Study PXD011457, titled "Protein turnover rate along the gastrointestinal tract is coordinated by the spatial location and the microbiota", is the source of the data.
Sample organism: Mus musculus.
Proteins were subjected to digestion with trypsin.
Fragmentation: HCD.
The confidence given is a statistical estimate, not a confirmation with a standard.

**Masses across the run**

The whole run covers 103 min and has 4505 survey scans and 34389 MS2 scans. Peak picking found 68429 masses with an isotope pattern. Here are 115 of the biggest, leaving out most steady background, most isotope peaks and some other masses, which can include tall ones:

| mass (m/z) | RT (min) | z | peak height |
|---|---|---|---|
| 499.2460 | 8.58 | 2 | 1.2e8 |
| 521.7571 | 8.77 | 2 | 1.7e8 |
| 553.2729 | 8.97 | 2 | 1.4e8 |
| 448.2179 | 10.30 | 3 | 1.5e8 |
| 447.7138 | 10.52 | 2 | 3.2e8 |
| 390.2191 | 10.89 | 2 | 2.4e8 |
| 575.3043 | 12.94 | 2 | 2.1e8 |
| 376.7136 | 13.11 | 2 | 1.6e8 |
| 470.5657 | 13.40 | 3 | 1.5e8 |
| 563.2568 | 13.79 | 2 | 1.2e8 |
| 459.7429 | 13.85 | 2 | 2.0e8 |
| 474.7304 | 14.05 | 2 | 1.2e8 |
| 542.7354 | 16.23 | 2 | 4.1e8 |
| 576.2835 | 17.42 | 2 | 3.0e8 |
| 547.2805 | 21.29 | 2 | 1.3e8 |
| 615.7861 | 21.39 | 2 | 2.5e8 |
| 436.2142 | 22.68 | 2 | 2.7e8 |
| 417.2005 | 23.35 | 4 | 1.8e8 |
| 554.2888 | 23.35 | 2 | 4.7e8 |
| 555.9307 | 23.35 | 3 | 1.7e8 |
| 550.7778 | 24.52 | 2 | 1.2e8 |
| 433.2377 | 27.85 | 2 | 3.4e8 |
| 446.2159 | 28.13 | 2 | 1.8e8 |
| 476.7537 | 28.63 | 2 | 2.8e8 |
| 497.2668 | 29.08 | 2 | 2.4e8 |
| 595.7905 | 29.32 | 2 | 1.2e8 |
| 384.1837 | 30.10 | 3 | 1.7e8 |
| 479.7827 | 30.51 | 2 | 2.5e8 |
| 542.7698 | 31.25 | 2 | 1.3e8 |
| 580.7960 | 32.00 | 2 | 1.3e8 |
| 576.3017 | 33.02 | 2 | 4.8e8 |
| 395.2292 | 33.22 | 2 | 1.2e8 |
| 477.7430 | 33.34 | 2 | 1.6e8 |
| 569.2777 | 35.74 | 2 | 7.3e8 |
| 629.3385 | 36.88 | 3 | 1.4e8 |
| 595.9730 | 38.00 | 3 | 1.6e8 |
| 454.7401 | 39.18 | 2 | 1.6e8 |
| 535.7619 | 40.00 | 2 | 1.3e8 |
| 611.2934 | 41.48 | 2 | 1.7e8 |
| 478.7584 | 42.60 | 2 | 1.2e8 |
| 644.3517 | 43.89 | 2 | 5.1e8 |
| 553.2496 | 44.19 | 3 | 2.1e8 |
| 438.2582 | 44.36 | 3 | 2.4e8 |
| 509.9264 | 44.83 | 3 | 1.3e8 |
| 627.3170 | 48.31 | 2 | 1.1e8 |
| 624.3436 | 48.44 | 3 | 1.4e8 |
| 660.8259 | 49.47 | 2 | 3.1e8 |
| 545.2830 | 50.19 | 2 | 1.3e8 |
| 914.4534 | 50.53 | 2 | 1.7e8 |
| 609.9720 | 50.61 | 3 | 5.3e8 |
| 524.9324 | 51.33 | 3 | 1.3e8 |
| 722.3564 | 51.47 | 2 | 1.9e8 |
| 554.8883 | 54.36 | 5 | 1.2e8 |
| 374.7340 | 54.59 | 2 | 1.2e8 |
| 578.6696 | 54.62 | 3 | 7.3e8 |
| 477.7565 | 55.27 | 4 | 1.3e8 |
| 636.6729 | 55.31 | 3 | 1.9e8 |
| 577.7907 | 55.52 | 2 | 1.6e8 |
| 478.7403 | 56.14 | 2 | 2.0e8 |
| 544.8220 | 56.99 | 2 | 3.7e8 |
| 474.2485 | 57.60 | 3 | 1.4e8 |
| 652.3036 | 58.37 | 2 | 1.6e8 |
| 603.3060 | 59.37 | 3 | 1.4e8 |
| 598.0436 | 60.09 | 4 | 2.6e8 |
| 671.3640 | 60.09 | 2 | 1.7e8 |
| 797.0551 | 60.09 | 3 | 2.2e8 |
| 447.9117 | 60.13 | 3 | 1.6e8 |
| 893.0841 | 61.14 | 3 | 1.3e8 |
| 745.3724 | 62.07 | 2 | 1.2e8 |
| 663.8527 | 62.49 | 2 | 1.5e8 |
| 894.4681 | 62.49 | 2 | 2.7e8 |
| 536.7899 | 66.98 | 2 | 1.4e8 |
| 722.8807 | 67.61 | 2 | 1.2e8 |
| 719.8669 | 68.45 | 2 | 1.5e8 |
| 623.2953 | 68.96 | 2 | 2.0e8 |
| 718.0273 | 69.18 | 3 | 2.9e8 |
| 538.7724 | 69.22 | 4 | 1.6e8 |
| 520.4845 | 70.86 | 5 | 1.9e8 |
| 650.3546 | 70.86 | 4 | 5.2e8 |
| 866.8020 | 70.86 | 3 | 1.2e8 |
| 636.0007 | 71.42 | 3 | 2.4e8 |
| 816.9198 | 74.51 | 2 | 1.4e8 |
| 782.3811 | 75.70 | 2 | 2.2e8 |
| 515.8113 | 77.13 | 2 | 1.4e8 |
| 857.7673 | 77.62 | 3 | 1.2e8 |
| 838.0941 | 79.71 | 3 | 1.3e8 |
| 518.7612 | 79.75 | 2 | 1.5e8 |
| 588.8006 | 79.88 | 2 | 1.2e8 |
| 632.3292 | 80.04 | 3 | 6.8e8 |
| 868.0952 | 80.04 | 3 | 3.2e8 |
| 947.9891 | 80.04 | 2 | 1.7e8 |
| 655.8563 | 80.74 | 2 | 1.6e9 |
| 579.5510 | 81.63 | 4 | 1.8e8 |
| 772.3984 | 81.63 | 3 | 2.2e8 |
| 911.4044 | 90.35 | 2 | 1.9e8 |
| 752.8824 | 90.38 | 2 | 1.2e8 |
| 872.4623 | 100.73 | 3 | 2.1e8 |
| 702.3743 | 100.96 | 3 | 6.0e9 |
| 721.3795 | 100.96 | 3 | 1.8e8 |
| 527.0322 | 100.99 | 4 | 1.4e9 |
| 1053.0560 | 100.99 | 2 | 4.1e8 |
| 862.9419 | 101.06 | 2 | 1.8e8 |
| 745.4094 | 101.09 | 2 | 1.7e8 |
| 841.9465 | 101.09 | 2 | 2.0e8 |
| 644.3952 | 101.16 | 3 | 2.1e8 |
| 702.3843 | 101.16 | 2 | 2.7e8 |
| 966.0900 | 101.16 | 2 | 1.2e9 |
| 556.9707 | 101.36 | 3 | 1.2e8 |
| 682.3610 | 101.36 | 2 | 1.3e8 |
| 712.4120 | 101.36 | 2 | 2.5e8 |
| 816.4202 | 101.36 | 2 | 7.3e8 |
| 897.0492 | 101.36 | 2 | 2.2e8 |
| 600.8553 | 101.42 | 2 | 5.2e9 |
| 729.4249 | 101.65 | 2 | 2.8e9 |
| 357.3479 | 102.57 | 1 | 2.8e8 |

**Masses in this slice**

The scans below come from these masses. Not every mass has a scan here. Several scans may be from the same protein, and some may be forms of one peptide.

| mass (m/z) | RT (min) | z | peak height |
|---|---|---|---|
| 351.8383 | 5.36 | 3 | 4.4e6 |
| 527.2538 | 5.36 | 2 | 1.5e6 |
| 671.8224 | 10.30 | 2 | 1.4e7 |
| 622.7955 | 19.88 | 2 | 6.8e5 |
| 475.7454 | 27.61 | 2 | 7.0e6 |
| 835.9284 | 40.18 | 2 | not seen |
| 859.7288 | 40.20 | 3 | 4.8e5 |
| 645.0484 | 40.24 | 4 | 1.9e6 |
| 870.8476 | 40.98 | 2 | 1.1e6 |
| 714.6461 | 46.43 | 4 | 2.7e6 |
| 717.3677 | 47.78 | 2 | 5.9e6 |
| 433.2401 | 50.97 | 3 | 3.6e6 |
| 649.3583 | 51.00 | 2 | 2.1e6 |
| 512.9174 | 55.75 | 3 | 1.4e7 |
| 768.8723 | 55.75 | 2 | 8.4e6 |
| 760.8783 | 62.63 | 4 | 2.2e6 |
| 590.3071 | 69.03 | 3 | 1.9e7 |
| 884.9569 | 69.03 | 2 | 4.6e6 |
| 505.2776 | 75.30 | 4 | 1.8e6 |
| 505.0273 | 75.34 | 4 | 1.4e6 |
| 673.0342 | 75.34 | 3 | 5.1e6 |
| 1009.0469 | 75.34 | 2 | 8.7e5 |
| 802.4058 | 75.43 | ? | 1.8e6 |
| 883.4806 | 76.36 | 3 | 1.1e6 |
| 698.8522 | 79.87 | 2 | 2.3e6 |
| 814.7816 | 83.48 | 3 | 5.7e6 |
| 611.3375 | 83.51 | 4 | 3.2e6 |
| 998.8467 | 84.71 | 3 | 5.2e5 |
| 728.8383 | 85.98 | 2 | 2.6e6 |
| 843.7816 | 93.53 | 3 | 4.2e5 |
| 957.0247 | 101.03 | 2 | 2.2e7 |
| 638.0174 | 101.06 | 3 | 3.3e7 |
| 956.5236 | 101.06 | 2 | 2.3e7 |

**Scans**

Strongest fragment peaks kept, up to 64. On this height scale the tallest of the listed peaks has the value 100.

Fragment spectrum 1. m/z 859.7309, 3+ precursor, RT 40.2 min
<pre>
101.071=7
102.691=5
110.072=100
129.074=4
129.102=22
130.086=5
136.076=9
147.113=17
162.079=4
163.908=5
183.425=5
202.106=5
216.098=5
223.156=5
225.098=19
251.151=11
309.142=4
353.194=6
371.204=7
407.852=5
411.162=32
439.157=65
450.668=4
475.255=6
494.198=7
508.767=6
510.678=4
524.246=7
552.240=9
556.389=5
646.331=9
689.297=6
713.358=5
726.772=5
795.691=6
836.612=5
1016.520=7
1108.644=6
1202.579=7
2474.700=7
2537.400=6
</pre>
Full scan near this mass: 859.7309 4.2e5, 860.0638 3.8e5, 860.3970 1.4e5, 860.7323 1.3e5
Identified fragments: [(147.113, "y1 +K"), (371.204, "y3 +SH"), (713.358, "y6 +LND"), (1016.520, "y8 +FR"), (508.767, "y8²⁺"), (1202.579, "y10 +AD"), (439.157, "b4"), (552.240, "b5 +L"), (689.297, "b6 +H"), (129.102, "y1-H2O"), (130.086, "y1-NH3"), (353.194, "y3-H2O"), (494.198, "b9-H2O²⁺"), (411.162, "a4"), (524.246, "a5"), (216.098, "int SQ"), (223.156, "int HL-CO"), (225.098, "int SH"), (251.151, "int HL"), (101.071, "Q immonium"), (110.072, "H immonium")]
Suggested sequence: (ac)-SGDHLHNDSQIEADFRLNDSHK [0.90]

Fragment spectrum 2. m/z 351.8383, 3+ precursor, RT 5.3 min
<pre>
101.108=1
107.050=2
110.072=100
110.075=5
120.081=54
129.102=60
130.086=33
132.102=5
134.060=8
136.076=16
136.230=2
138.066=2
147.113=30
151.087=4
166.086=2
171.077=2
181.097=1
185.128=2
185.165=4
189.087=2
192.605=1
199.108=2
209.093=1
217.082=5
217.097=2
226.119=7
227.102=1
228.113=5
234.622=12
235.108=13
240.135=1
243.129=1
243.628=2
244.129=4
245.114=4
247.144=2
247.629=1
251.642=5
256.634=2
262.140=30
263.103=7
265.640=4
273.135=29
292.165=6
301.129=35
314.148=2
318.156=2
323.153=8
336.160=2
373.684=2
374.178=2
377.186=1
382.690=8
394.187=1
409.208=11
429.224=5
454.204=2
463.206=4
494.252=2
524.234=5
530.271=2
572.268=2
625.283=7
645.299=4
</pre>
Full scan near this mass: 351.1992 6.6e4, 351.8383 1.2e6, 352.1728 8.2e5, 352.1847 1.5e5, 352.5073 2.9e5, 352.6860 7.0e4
Identified fragments: [(147.113, "y1 +K"), (262.140, "y2 +D"), (409.208, "y3 +F"), (524.234, "y4 +D"), (625.283, "y5 +T"), (301.129, "b2 +HY"), (429.224, "b3 +K"), (530.271, "b4 +T"), (265.640, "b4²⁺"), (645.299, "b5 +D"), (323.153, "b5²⁺"), (454.204, "b7²⁺ +FD"), (129.102, "y1-H2O"), (130.086, "y1-NH3"), (244.129, "y2-H2O"), (245.114, "y2-NH3"), (256.634, "b4-H2O²⁺"), (314.148, "b5-H2O²⁺"), (273.135, "a2"), (189.087, "int TD-CO"), (217.082, "int TD"), (235.108, "int DF-CO"), (263.103, "int DF"), (292.165, "int YK"), (101.108, "K immonium"), (110.072, "H immonium"), (120.081, "F immonium"), (136.076, "Y immonium")]
Suggested sequence: HYKTDFDK [0.99]

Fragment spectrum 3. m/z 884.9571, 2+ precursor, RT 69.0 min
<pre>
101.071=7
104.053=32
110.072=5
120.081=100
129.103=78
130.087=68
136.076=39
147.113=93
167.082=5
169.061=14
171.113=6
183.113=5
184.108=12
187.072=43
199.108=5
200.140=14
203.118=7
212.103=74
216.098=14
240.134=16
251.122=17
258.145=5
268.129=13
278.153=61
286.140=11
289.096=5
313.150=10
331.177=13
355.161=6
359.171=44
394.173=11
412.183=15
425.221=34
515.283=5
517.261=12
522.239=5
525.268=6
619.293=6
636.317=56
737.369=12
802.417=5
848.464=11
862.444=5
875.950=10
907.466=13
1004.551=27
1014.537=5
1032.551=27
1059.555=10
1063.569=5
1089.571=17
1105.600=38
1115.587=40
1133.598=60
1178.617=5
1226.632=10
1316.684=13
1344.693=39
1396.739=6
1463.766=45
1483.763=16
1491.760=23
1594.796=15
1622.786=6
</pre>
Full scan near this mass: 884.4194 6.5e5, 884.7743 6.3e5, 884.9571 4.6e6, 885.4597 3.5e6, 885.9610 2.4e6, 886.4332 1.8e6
Identified fragments: [(147.113, "y1 +K"), (278.153, "y2 +M"), (425.221, "y3 +F"), (636.317, "y5 +PN"), (737.369, "y6 +T"), (907.466, "y8 +GI"), (1063.569, "y9 +R"), (1226.632, "y10 +Y"), (1396.739, "y12 +GL"), (1483.763, "y13 +S"), (187.072, "b2 +EG"), (286.140, "b3 +V"), (862.444, "b8"), (1032.551, "b10 +GI"), (1133.598, "b11 +T"), (1344.693, "b13 +PN"), (1491.760, "b14 +F"), (1622.786, "b15 +M"), (129.103, "y1-H2O"), (130.087, "y1-NH3"), (522.239, "y4-NH3"), (619.293, "y5-NH3"), (169.061, "b2-H2O"), (268.129, "b3-H2O"), (355.161, "b4-H2O"), (412.183, "b5-H2O"), (525.268, "b6-H2O"), (1014.537, "b10-H2O"), (1115.587, "b11-H2O"), (258.145, "a3"), (1004.551, "a10"), (1105.600, "a11"), (1463.766, "a14"), (1594.796, "a15"), (875.950, "p-H2O²⁺"), (171.113, "int GL"), (184.108, "int PN-CO"), (199.108, "int TP"), (212.103, "int PN"), (313.150, "int TPN"), (359.171, "int PNF"), (104.053, "M immonium"), (120.081, "F immonium"), (136.076, "Y immonium")]
Suggested sequence: EGVSGLYRGITPNFMK [0.99]

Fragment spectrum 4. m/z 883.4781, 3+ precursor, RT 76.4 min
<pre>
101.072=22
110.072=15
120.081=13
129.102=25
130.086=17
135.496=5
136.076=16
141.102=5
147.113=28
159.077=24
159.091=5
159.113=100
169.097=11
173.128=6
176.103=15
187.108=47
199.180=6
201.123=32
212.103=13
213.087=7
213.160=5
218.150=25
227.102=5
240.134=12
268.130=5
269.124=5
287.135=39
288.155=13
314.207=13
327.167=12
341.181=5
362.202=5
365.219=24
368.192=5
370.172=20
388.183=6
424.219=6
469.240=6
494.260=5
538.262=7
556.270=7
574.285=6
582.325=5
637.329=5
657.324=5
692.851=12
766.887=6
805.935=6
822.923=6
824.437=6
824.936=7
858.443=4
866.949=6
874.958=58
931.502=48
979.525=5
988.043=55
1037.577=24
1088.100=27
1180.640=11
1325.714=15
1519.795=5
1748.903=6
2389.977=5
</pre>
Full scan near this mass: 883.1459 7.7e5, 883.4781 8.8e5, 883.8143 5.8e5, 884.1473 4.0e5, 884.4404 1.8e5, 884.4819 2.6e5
Identified fragments: [(147.113, "y1 +K"), (218.150, "y2 +A"), (365.219, "y3 +F"), (494.260, "y4 +E"), (657.324, "y5 +Y"), (1325.714, "y12"), (1519.795, "y14 +GH"), (824.437, "y16²⁺ +GA"), (1748.903, "y17 +T"), (874.958, "y17²⁺"), (931.502, "y18²⁺ +I"), (988.043, "y19²⁺ +L"), (1037.577, "y20²⁺ +V"), (1088.100, "y21²⁺ +T"), (1180.640, "y23²⁺ +GQ"), (187.108, "b2 +SV"), (288.155, "b3 +T"), (574.285, "b6 +GQT"), (129.102, "y1-H2O"), (130.086, "y1-NH3"), (201.123, "y2-NH3"), (979.525, "y19-NH3²⁺"), (169.097, "b2-H2O"), (327.167, "b4-H2O"), (556.270, "b6-H2O"), (159.113, "a2"), (159.077, "int TG"), (213.160, "int VL"), (269.124, "int TGQ-H2O"), (287.135, "int TGQ"), (314.207, "int TVL"), (388.183, "int TGQT"), (101.072, "Q immonium"), (110.072, "H immonium"), (120.081, "F immonium"), (136.076, "Y immonium"), (824.936, "y16²⁺ 13C")]
Suggested sequence: SVTGQTVLITGAGHGIGRLTAYEFAK as its M+1 isotope [0.99]

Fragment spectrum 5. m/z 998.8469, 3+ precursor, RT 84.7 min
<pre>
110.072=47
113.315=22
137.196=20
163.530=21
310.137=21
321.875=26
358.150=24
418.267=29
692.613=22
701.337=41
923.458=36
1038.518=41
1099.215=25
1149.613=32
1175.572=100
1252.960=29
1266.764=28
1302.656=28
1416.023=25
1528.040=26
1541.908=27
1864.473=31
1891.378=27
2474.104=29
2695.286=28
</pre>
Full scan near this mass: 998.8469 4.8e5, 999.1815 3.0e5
Identified fragments: [(418.267, "y4"), (1149.613, "y11"), (1038.518, "b9"), (1175.572, "b10 +H"), (701.337, "b12²⁺ +PE"), (110.072, "H immonium")]
Suggested sequence: AVGAC(cam)RIFYHPETTQLMILSASEATVK as its M+1 isotope [0.55]

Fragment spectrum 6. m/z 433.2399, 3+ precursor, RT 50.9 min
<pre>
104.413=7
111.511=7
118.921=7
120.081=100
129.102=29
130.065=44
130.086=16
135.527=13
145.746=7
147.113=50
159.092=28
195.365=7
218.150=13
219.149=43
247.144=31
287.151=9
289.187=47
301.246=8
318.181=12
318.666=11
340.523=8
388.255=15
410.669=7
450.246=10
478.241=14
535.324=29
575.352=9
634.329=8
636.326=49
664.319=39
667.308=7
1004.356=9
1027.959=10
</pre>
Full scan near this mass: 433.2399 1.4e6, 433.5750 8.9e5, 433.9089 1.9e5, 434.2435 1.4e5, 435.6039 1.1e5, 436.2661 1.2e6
Identified fragments: [(147.113, "y1 +K"), (218.150, "y2 +A"), (289.187, "y3 +A"), (388.255, "y4 +V"), (535.324, "y5 +F"), (478.241, "b4"), (664.319, "b5 +W"), (129.102, "y1-H2O"), (130.086, "y1-NH3"), (287.151, "b2-NH3"), (450.246, "a4"), (636.326, "a5"), (219.149, "int VF-CO"), (247.144, "int VF"), (318.181, "int FVA"), (120.081, "F immonium"), (159.092, "W immonium")]
Suggested sequence: FRSSWVFVAAK [0.99]

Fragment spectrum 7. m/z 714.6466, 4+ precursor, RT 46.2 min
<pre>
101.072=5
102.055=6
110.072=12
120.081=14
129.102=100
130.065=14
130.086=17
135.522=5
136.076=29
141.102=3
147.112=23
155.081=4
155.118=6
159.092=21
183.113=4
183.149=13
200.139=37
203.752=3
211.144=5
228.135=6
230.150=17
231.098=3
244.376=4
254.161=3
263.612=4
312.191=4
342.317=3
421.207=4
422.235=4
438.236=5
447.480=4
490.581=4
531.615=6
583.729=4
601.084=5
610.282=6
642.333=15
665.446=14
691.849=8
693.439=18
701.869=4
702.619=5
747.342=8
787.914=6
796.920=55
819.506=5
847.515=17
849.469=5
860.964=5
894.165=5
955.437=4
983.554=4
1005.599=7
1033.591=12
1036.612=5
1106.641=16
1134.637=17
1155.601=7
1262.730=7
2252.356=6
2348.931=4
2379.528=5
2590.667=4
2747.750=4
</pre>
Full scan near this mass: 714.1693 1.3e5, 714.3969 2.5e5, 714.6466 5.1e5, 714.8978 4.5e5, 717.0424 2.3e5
Identified fragments: [(147.112, "y1 +K"), (438.236, "y3 +QY"), (610.282, "y5 +GD"), (747.342, "y6 +H"), (955.437, "y8 +HA"), (691.849, "y12²⁺"), (796.920, "y14²⁺ +PI"), (531.615, "y14³⁺"), (860.964, "y15²⁺ +K"), (228.135, "b2 +NI"), (693.439, "b6"), (847.515, "b8 +PG"), (1033.591, "b9 +W"), (1134.637, "b10 +T"), (1262.730, "b11 +K"), (129.102, "y1-H2O"), (130.086, "y1-NH3"), (421.207, "y3-NH3"), (787.914, "y14-H2O²⁺"), (200.139, "a2"), (665.446, "a6"), (1005.599, "a9"), (1106.641, "a10"), (155.081, "int PG"), (183.149, "int IP-CO"), (211.144, "int IP"), (230.150, "int TK"), (254.161, "int PR"), (312.191, "int PIT"), (101.072, "Q immonium"), (110.072, "H immonium"), (136.076, "Y immonium"), (159.092, "W immonium")]
Suggested sequence: NIPRLVPGWTKPITIGRHAHGDQYK as its M+1 isotope [0.99]

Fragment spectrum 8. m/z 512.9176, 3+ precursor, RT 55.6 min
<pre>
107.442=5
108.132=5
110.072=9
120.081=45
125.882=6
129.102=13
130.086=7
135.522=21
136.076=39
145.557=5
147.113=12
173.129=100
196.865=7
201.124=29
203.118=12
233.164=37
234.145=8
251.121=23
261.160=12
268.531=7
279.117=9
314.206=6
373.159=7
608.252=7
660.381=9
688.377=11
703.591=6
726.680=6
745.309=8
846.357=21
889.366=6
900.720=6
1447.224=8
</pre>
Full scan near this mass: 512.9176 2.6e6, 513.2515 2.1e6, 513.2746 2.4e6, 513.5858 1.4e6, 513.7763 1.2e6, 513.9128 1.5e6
Identified fragments: [(147.113, "y1 +K"), (234.145, "y2 +S"), (608.252, "y6"), (745.309, "y7 +H"), (373.159, "y7²⁺"), (846.357, "y8 +T"), (201.124, "b2 +SL"), (314.206, "b3 +L"), (129.102, "y1-H2O"), (130.086, "y1-NH3"), (173.129, "a2"), (233.164, "int LF-CO"), (251.121, "int FM-CO"), (261.160, "int LF"), (279.117, "int FM"), (110.072, "H immonium"), (120.081, "F immonium")]
Suggested sequence: SLLFMVTHDDGSSK [0.99]

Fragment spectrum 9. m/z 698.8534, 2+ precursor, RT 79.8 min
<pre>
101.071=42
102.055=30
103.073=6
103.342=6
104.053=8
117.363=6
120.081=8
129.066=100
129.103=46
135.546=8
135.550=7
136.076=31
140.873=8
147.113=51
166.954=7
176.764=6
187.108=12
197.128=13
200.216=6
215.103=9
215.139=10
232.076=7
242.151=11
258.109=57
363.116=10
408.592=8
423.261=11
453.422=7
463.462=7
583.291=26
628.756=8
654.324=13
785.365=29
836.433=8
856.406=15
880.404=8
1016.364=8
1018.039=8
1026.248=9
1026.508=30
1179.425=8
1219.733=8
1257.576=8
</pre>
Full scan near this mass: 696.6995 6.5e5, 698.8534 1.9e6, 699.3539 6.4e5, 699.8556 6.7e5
Identified fragments: [(147.113, "y1 +K"), (423.261, "y3 +YL"), (583.291, "y4 +C(cam)"), (654.324, "y5 +A"), (785.365, "y6 +M"), (856.406, "y7 +A"), (1026.508, "y9 +GL"), (129.066, "b2 +GA"), (258.109, "b3 +E"), (129.103, "y1-H2O"), (101.071, "a2"), (232.076, "int AC(cam)"), (242.151, "int GLA"), (363.116, "int MAC(cam)"), (102.055, "E immonium"), (104.053, "M immonium"), (136.076, "Y immonium")]
Suggested sequence: GAEIGLAMAC(cam)YLK [0.99]

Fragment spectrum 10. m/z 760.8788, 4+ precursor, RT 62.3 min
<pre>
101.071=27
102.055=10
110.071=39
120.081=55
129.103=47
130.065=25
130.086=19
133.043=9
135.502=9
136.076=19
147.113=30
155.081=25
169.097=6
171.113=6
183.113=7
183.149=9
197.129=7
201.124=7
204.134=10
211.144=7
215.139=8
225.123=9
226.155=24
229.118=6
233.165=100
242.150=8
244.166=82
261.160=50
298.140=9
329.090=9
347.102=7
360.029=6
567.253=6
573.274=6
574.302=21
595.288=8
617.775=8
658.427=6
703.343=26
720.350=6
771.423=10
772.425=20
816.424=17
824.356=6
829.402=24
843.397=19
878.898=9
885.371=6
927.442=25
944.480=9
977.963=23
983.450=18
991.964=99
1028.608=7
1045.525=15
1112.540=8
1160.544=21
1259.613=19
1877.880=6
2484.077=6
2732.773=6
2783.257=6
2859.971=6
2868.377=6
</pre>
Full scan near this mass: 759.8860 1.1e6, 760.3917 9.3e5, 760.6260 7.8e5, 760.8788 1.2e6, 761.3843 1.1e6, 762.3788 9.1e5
Identified fragments: [(147.113, "y1 +K"), (244.166, "y2 +P"), (574.302, "y5 +GC(cam)I"), (703.343, "y6 +E"), (816.424, "y7 +I"), (944.480, "y8 +Q"), (567.253, "b5"), (843.397, "b14²⁺"), (927.442, "b16²⁺ +PA"), (991.964, "b17²⁺ +E"), (1112.540, "b19²⁺ +IQ"), (129.103, "y1-H2O"), (130.086, "y1-NH3"), (226.155, "y2-H2O"), (983.450, "b17-NH3²⁺"), (298.140, "int PAE"), (329.090, "int EGC(cam)-H2O"), (347.102, "int EGC(cam)"), (101.071, "Q immonium"), (102.055, "E immonium"), (110.071, "H immonium"), (133.043, "C(cam) immonium"), (136.076, "Y immonium")]
Suggested sequence: INHSDQSRNRYAGWPAEIQIEGC(cam)IPK as its M+1 isotope [0.90]

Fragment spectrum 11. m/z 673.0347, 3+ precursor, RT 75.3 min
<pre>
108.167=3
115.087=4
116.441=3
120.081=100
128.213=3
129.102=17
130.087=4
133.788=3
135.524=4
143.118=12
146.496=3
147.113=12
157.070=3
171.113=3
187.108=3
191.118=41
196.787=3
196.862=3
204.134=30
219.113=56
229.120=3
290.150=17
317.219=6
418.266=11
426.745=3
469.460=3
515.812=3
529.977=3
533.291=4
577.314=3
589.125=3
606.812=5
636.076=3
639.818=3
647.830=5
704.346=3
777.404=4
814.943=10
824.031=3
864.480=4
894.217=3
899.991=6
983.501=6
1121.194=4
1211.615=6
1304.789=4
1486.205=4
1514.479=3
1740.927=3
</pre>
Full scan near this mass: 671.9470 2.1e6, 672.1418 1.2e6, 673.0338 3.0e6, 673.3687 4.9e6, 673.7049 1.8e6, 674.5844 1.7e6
Identified fragments: [(147.113, "y1 +K"), (204.134, "y2 +G"), (317.219, "y3 +L"), (418.266, "y4 +T"), (533.291, "y5 +D"), (814.943, "y15²⁺"), (864.480, "y16²⁺ +V"), (899.991, "y17²⁺ +A"), (219.113, "b2 +FA"), (290.150, "b3 +A"), (129.102, "y1-H2O"), (130.087, "y1-NH3"), (187.108, "y2-NH3"), (577.314, "b11-H2O²⁺"), (191.118, "a2"), (143.118, "int AV-CO"), (171.113, "int AV"), (229.120, "int LD"), (120.081, "F immonium")]
Suggested sequence: FAAVGFHRALTAELDTLGK [0.90]

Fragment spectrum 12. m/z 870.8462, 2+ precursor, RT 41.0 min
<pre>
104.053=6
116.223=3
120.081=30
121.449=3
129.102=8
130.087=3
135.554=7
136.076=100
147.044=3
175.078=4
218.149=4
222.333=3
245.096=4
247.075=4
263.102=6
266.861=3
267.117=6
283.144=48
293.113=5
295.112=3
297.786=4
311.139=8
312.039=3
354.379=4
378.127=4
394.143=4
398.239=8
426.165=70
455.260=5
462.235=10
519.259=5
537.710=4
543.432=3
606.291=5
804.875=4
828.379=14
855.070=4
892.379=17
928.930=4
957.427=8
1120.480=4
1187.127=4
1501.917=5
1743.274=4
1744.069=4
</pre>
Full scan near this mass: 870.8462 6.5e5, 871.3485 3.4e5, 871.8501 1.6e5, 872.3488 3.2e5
Identified fragments: [(218.149, "y2 +AK"), (462.235, "y4 +PM(ox)"), (519.259, "y5 +G"), (606.291, "y6 +S"), (892.379, "y9 +GDN"), (311.139, "b2 +YF"), (426.165, "b3 +D"), (129.102, "y1-H2O"), (130.087, "y1-NH3"), (398.239, "y4-CH4SO"), (455.260, "y5-CH4SO"), (828.379, "y9-CH4SO"), (957.427, "y10-CH4SO"), (283.144, "a2"), (245.096, "int PM(ox)"), (247.075, "int DM"), (263.102, "int FD"), (267.117, "int MY-CO"), (293.113, "int YE"), (295.112, "int MY"), (394.143, "int FDM"), (104.053, "M immonium"), (120.081, "F immonium"), (136.076, "Y immonium")]
Suggested sequence: YFDMYEGDNSGPM(ox)AK [0.99]

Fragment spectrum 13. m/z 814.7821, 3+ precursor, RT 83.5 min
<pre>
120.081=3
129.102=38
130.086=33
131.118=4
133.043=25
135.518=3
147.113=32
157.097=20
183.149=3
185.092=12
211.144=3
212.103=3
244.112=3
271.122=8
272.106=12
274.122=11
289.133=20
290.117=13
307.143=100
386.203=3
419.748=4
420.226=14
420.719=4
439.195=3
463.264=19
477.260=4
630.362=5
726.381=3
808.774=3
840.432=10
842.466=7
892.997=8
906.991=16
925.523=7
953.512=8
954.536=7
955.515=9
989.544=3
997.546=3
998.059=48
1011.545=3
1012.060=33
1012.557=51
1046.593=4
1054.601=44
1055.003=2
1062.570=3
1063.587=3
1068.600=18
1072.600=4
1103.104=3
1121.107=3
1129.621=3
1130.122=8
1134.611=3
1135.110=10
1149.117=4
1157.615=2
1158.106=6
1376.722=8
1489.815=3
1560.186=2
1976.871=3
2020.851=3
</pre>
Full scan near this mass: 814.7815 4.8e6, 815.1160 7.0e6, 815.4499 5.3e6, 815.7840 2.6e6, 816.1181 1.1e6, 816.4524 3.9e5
Identified fragments: [(147.113, "y1 +K"), (307.143, "y2 +C(cam)"), (420.226, "y3 +I"), (630.362, "y5 +PI"), (1062.570, "y8 +FRE"), (1376.722, "y12"), (1489.815, "y13 +L"), (1072.600, "y19²⁺"), (1129.621, "y20²⁺ +N"), (185.092, "b2 +SP"), (726.381, "b7"), (840.432, "b8 +N"), (420.719, "b8²⁺"), (953.512, "b9 +I"), (477.260, "b9²⁺"), (842.466, "b16²⁺"), (906.991, "b17²⁺ +E"), (955.515, "b18²⁺ +P"), (1012.060, "b19²⁺ +I"), (1068.600, "b20²⁺ +I"), (129.102, "y1-H2O"), (130.086, "y1-NH3"), (289.133, "y2-H2O"), (290.117, "y2-NH3"), (1063.587, "y19-H2O²⁺"), (1121.107, "y20-NH3²⁺"), (439.195, "b5-H2O"), (157.097, "a2"), (925.523, "a9"), (808.774, "p-H2O³⁺"), (183.149, "int PI-CO"), (211.144, "int PI"), (212.103, "int PN"), (274.122, "int IC(cam)"), (386.203, "int NGTI"), (120.081, "F immonium"), (133.043, "C(cam) immonium"), (1012.557, "b19²⁺ 13C"), (1130.122, "y20²⁺ 13C")]
Suggested sequence: SPNGTIRNILGGTVFREPIIC(cam)K [0.99]

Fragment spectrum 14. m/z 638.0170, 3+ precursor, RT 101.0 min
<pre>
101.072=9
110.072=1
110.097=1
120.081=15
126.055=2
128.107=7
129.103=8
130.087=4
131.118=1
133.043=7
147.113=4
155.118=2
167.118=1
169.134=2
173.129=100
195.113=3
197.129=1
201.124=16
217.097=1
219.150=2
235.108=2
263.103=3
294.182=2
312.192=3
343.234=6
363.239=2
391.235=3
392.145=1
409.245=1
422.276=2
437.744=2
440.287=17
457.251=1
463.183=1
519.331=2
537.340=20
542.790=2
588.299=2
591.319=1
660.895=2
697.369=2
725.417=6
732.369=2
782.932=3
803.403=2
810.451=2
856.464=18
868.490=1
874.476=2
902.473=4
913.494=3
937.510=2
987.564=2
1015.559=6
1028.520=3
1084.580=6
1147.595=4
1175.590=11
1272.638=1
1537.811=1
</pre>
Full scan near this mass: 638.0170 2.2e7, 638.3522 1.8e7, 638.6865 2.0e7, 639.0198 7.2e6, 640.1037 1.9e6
Identified fragments: [(147.113, "y1 +K"), (343.234, "y3 +PV"), (440.287, "y4 +P"), (537.340, "y5 +P"), (697.369, "y6 +C(cam)"), (810.451, "y7 +L"), (660.895, "y12²⁺"), (725.417, "y13²⁺ +E"), (782.932, "y14²⁺ +D"), (856.464, "y15²⁺ +F"), (201.124, "b2 +TV"), (129.103, "y1-H2O"), (130.087, "y1-NH3"), (422.276, "y4-H2O"), (1084.580, "b10-H2O"), (542.790, "b10-H2O²⁺"), (173.129, "a2"), (167.118, "int PP-CO"), (169.134, "int PV-CO"), (195.113, "int PP"), (197.129, "int PV"), (235.108, "int FD-CO"), (263.103, "int FD"), (294.182, "int PPV"), (391.235, "int PPPV"), (392.145, "int FDE"), (463.183, "int FDEA"), (120.081, "F immonium"), (133.043, "C(cam) immonium")]
Suggested sequence: TVFDEAIRAVLC(cam)PPPVK [0.99]

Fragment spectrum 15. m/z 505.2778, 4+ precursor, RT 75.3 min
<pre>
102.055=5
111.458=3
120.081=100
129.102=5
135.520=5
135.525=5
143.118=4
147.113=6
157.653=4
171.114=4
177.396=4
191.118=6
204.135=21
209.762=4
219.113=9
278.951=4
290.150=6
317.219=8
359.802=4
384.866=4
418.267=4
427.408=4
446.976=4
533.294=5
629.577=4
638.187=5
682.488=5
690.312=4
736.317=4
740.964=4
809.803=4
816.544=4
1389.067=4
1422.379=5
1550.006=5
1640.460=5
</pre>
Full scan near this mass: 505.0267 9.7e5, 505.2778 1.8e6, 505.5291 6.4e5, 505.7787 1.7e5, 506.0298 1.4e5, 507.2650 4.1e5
Identified fragments: [(147.113, "y1 +K"), (204.135, "y2 +G"), (317.219, "y3 +L"), (418.267, "y4 +T"), (533.294, "y5 +D"), (219.113, "b2 +FA"), (290.150, "b3 +A"), (129.102, "y1-H2O"), (191.118, "a2"), (143.118, "int AV-CO"), (171.114, "int AV"), (102.055, "E immonium"), (120.081, "F immonium")]
Suggested sequence: FAAVGFHRALTAELDTLGK as its M+1 isotope [0.90]

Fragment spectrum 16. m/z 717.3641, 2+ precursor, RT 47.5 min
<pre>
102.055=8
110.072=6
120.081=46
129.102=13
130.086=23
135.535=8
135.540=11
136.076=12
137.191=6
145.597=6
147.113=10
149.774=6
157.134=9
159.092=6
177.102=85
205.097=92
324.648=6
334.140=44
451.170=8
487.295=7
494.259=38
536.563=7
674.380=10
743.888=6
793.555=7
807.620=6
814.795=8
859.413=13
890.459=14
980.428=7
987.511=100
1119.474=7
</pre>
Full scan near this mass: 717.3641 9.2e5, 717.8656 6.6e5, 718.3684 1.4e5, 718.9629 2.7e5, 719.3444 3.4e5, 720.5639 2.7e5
Identified fragments: [(147.113, "y1 +K"), (674.380, "y5"), (890.459, "y7 +SE"), (987.511, "y8 +P"), (494.259, "y8²⁺"), (205.097, "b2 +GF"), (334.140, "b3 +E"), (129.102, "y1-H2O"), (130.086, "y1-NH3"), (177.102, "a2"), (102.055, "E immonium"), (120.081, "F immonium")]
Suggested sequence: GFELPSEIEREK [0.90]

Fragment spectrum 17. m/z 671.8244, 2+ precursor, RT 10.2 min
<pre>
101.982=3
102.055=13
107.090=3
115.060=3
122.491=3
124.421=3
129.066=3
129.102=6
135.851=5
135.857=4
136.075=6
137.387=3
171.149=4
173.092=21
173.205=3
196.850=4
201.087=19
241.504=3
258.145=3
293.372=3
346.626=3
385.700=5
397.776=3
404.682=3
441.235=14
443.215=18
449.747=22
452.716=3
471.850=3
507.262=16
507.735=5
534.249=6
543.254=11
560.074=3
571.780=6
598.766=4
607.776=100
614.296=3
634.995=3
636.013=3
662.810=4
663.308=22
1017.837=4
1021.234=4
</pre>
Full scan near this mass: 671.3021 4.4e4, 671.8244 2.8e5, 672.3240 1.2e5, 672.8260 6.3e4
Identified fragments: no assignments
Suggested sequence: no confident match

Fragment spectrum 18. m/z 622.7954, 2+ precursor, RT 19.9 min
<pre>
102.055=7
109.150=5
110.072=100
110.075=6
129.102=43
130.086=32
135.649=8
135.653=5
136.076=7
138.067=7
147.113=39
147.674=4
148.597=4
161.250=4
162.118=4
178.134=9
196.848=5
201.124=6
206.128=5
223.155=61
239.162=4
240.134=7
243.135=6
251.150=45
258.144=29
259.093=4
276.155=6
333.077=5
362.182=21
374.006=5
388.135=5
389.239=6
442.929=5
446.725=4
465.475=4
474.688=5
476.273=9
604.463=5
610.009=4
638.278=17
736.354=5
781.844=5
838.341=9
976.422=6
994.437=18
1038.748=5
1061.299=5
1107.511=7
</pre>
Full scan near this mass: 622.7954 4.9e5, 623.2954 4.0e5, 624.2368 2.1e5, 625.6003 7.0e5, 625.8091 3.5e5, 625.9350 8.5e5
Identified fragments: [(147.113, "y1 +K"), (276.155, "y2 +E"), (389.239, "y3 +L"), (476.273, "y4 +S"), (736.354, "y6 +EM"), (994.437, "y8 +EE"), (251.150, "b2 +HL"), (638.278, "b5 +EEE"), (129.102, "y1-H2O"), (130.086, "y1-NH3"), (258.144, "y2-H2O"), (976.422, "y8-H2O"), (362.182, "b3-H2O"), (838.341, "b7-H2O"), (223.155, "a2"), (201.124, "int SL"), (243.135, "int LE"), (259.093, "int EE"), (388.135, "int EEE"), (102.055, "E immonium"), (110.072, "H immonium")]
Suggested sequence: HLEEEMSLEK [0.99]

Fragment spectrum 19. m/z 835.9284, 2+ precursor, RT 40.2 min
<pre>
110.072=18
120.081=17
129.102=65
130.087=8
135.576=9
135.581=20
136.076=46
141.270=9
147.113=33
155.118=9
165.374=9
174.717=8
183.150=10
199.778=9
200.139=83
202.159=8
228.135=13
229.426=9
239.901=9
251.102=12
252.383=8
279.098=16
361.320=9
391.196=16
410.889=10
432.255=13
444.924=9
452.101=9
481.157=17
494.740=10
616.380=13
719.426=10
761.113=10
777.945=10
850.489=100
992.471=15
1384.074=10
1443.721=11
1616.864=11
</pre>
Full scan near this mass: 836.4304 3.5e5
Identified fragments: [(147.113, "y1 +K"), (432.255, "y3 +RE"), (616.380, "y5 +AL"), (850.489, "y7 +PH"), (1443.721, "y12"), (228.135, "b2 +NL"), (391.196, "b3 +Y"), (129.102, "y1-H2O"), (130.087, "y1-NH3"), (200.139, "a2"), (251.102, "int YS"), (481.157, "int YSDD"), (110.072, "H immonium"), (136.076, "Y immonium")]
Suggested sequence: NLYSDDIPHALREK [0.90]

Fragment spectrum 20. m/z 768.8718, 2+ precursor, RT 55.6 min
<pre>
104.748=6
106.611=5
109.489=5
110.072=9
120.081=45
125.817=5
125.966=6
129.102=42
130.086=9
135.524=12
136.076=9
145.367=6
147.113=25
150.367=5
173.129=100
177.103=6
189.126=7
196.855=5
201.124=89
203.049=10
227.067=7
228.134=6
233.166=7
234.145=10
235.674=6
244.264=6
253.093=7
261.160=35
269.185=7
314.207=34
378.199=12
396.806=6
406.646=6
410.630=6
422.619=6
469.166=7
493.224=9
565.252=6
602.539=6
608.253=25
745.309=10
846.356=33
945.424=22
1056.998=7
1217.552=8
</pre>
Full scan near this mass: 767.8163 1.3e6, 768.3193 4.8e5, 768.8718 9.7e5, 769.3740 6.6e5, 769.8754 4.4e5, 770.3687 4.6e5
The same neutral mass as scan 8, at another charge and at about the same time. Shared peaks include scan 8's b2, b3, y1, y2, y6, y7 and y8.
Identified fragments: [(147.113, "y1 +K"), (234.145, "y2 +S"), (378.199, "y4 +GS"), (493.224, "y5 +D"), (608.253, "y6 +D"), (745.309, "y7 +H"), (846.356, "y8 +T"), (945.424, "y9 +V"), (201.124, "b2 +SL"), (314.207, "b3 +L"), (129.102, "y1-H2O"), (130.086, "y1-NH3"), (173.129, "a2"), (233.166, "int LF-CO"), (253.093, "int HD"), (261.160, "int LF"), (469.166, "int THDD"), (110.072, "H immonium"), (120.081, "F immonium")]
Suggested sequence: SLLFMVTHDDGSSK [0.99]

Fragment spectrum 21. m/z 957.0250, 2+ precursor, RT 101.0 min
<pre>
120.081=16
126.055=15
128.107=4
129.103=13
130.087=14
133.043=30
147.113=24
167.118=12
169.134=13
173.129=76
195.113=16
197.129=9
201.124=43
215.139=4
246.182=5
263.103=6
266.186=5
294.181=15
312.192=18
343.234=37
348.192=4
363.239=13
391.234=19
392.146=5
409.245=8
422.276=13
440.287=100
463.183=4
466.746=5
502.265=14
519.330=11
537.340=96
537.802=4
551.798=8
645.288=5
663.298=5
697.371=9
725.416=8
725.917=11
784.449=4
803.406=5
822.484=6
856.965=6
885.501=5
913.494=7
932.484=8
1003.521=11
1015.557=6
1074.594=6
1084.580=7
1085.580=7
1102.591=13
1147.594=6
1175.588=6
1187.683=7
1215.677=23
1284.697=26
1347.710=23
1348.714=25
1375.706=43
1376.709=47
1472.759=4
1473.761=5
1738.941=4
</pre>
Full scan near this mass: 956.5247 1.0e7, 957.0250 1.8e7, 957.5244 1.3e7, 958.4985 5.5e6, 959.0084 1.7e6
Identified fragments: [(147.113, "y1 +K"), (246.182, "y2 +V"), (343.234, "y3 +P"), (440.287, "y4 +P"), (537.340, "y5 +P"), (697.371, "y6 +C(cam)"), (725.416, "y13²⁺"), (201.124, "b2 +TV"), (348.192, "b3 +F"), (663.298, "b6 +DEA"), (932.484, "b8 +IR"), (466.746, "b8²⁺"), (1003.521, "b9 +A"), (502.265, "b9²⁺"), (1102.591, "b10 +V"), (551.798, "b10²⁺"), (1215.677, "b11 +L"), (1375.706, "b12 +C(cam)"), (1472.759, "b13 +P"), (129.103, "y1-H2O"), (130.087, "y1-NH3"), (422.276, "y4-H2O"), (645.288, "b6-H2O"), (1084.580, "b10-H2O"), (173.129, "a2"), (1074.594, "a10"), (1187.683, "a11"), (1347.710, "a12"), (167.118, "int PP-CO"), (169.134, "int PV-CO"), (195.113, "int PP"), (197.129, "int PV"), (263.103, "int FD"), (294.181, "int PPV"), (391.234, "int PPPV"), (392.146, "int FDE"), (463.183, "int FDEA"), (120.081, "F immonium"), (133.043, "C(cam) immonium"), (725.917, "y13²⁺ 13C"), (1085.580, "b10-H2O 13C"), (1348.714, "a12 13C"), (1376.709, "b12 13C"), (1473.761, "b13 13C")]
Suggested sequence: TVFDEAIRAVLC(cam)PPPVK as its M+1 isotope [0.99]

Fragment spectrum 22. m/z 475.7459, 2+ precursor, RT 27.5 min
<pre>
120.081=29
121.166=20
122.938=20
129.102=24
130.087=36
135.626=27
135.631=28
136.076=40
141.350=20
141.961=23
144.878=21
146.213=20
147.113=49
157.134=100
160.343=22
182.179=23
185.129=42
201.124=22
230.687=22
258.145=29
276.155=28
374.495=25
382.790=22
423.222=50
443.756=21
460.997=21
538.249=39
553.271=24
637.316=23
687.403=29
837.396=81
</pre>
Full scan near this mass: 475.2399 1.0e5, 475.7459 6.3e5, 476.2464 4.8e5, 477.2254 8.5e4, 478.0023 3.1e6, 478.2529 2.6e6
Identified fragments: [(147.113, "y1 +K"), (276.155, "y2 +E"), (423.222, "y3 +F"), (538.249, "y4 +D"), (637.316, "y5 +V"), (837.396, "y7 +AE"), (185.129, "b2 +IA"), (129.102, "y1-H2O"), (130.087, "y1-NH3"), (258.145, "y2-H2O"), (157.134, "a2"), (120.081, "F immonium")]
Suggested sequence: IAEVDFEK [0.99]

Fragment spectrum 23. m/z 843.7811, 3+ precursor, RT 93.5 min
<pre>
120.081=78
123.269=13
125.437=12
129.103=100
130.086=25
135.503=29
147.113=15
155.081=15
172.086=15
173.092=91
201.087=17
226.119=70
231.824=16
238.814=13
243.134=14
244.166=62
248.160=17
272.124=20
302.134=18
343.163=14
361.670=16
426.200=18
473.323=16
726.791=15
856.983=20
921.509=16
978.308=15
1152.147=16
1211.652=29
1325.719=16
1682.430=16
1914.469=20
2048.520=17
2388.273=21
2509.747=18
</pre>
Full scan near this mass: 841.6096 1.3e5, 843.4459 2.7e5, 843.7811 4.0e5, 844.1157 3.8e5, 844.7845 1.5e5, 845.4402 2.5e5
Identified fragments: [(147.113, "y1 +K"), (856.983, "y14²⁺"), (921.509, "y15²⁺ +E"), (201.087, "b2 +EA"), (272.124, "b3 +A"), (343.163, "b4 +A"), (129.103, "y1-H2O"), (130.086, "y1-NH3"), (426.200, "b5-H2O"), (173.092, "a2"), (302.134, "int TAE"), (120.081, "F immonium")]
Suggested sequence: EAAATATAEFLQLHLESVEELKK as its M+1 isotope [0.90]

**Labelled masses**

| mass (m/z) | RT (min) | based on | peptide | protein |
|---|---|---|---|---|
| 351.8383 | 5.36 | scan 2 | HYKTDFDK | Idh2 |
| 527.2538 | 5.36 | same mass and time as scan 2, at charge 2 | HYKTDFDK | Idh2 |
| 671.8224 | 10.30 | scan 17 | unassigned | - |
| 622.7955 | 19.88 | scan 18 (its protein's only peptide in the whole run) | HLEEEMSLEK | Synj1 (rests on one peptide) |
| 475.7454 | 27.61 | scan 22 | IAEVDFEK | Dnajc7 |
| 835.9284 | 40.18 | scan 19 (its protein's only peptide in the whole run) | NLYSDDIPHALREK | Eif3e (rests on one peptide) |
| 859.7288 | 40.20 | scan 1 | (ac)-SGDHLHNDSQIEADFRLNDSHK | Top1 |
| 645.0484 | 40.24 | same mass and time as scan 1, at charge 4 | (ac)-SGDHLHNDSQIEADFRLNDSHK | Top1 |
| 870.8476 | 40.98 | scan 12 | YFDMYEGDNSGPM(ox)AK | Fam3b |
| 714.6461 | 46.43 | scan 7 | NIPRLVPGWTKPITIGRHAHGDQYK as its M+1 isotope | Idh2 |
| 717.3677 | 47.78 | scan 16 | GFELPSEIEREK | Fam3b |
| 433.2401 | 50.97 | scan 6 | FRSSWVFVAAK | Fam3b |
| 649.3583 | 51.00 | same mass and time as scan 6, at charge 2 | FRSSWVFVAAK | Fam3b |
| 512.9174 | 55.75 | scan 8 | SLLFMVTHDDGSSK | Fam3b |
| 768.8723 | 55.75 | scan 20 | SLLFMVTHDDGSSK | Fam3b |
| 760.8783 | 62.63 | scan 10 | INHSDQSRNRYAGWPAEIQIEGC(cam)IPK as its M+1 isotope | Fam3b |
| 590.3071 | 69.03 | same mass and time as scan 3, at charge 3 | EGVSGLYRGITPNFMK | Slc25a24 |
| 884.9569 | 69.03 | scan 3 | EGVSGLYRGITPNFMK | Slc25a24 |
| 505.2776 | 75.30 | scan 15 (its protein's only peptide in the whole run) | FAAVGFHRALTAELDTLGK as its M+1 isotope | Hsd17b13 (rests on one peptide) |
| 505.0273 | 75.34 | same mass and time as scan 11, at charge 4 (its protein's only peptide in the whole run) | FAAVGFHRALTAELDTLGK | Hsd17b13 (rests on one peptide) |
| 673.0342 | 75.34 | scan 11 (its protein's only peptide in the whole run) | FAAVGFHRALTAELDTLGK | Hsd17b13 (rests on one peptide) |
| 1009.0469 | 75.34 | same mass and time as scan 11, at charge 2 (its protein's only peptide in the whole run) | FAAVGFHRALTAELDTLGK | Hsd17b13 (rests on one peptide) |
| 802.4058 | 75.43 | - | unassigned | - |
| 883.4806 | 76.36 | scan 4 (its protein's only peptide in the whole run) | SVTGQTVLITGAGHGIGRLTAYEFAK as its M+1 isotope | Hsd17b13 (rests on one peptide) |
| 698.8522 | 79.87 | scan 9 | GAEIGLAMAC(cam)YLK | Acnat1 (or a close relative) |
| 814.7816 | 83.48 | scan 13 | SPNGTIRNILGGTVFREPIIC(cam)K | Idh2 |
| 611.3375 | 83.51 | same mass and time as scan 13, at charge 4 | SPNGTIRNILGGTVFREPIIC(cam)K | Idh2 |
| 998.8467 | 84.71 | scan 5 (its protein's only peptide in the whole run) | AVGAC(cam)RIFYHPETTQLMILSASEATVK as its M+1 isotope (uncertain) | Fxr1, if the peptide is right (rests on one peptide) |
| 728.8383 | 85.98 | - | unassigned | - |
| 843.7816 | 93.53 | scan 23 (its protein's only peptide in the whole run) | EAAATATAEFLQLHLESVEELKK as its M+1 isotope | Stx17 (rests on one peptide) |
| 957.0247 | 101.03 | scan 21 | TVFDEAIRAVLC(cam)PPPVK as its M+1 isotope | Rac1 (or a close relative) |
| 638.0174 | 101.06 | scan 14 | TVFDEAIRAVLC(cam)PPPVK | Rac1 (or a close relative) |
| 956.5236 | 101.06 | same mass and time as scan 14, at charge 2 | TVFDEAIRAVLC(cam)PPPVK | Rac1 (or a close relative) |

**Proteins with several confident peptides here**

- Scans 2, 7 and 13: 3 peptides of Isocitrate dehydrogenase [NADP], mitochondrial (Idh2, P54071). These scans cover residues 134-180 and 273-280 of its 452 residues.
- Scans 4, 11 and 15: 2 peptides of 17-beta-hydroxysteroid dehydrogenase 13 (Hsd17b13, Q8VCR2). These scans cover residues 33-58 and 190-208 of its 304 residues.
- Scans 6, 8, 10, 12, 16 and 20: 5 peptides of Protein FAM3B (Fam3b, Q9D309). These scans cover residues 126-140, 149-162 and 184-232 of its 235 residues.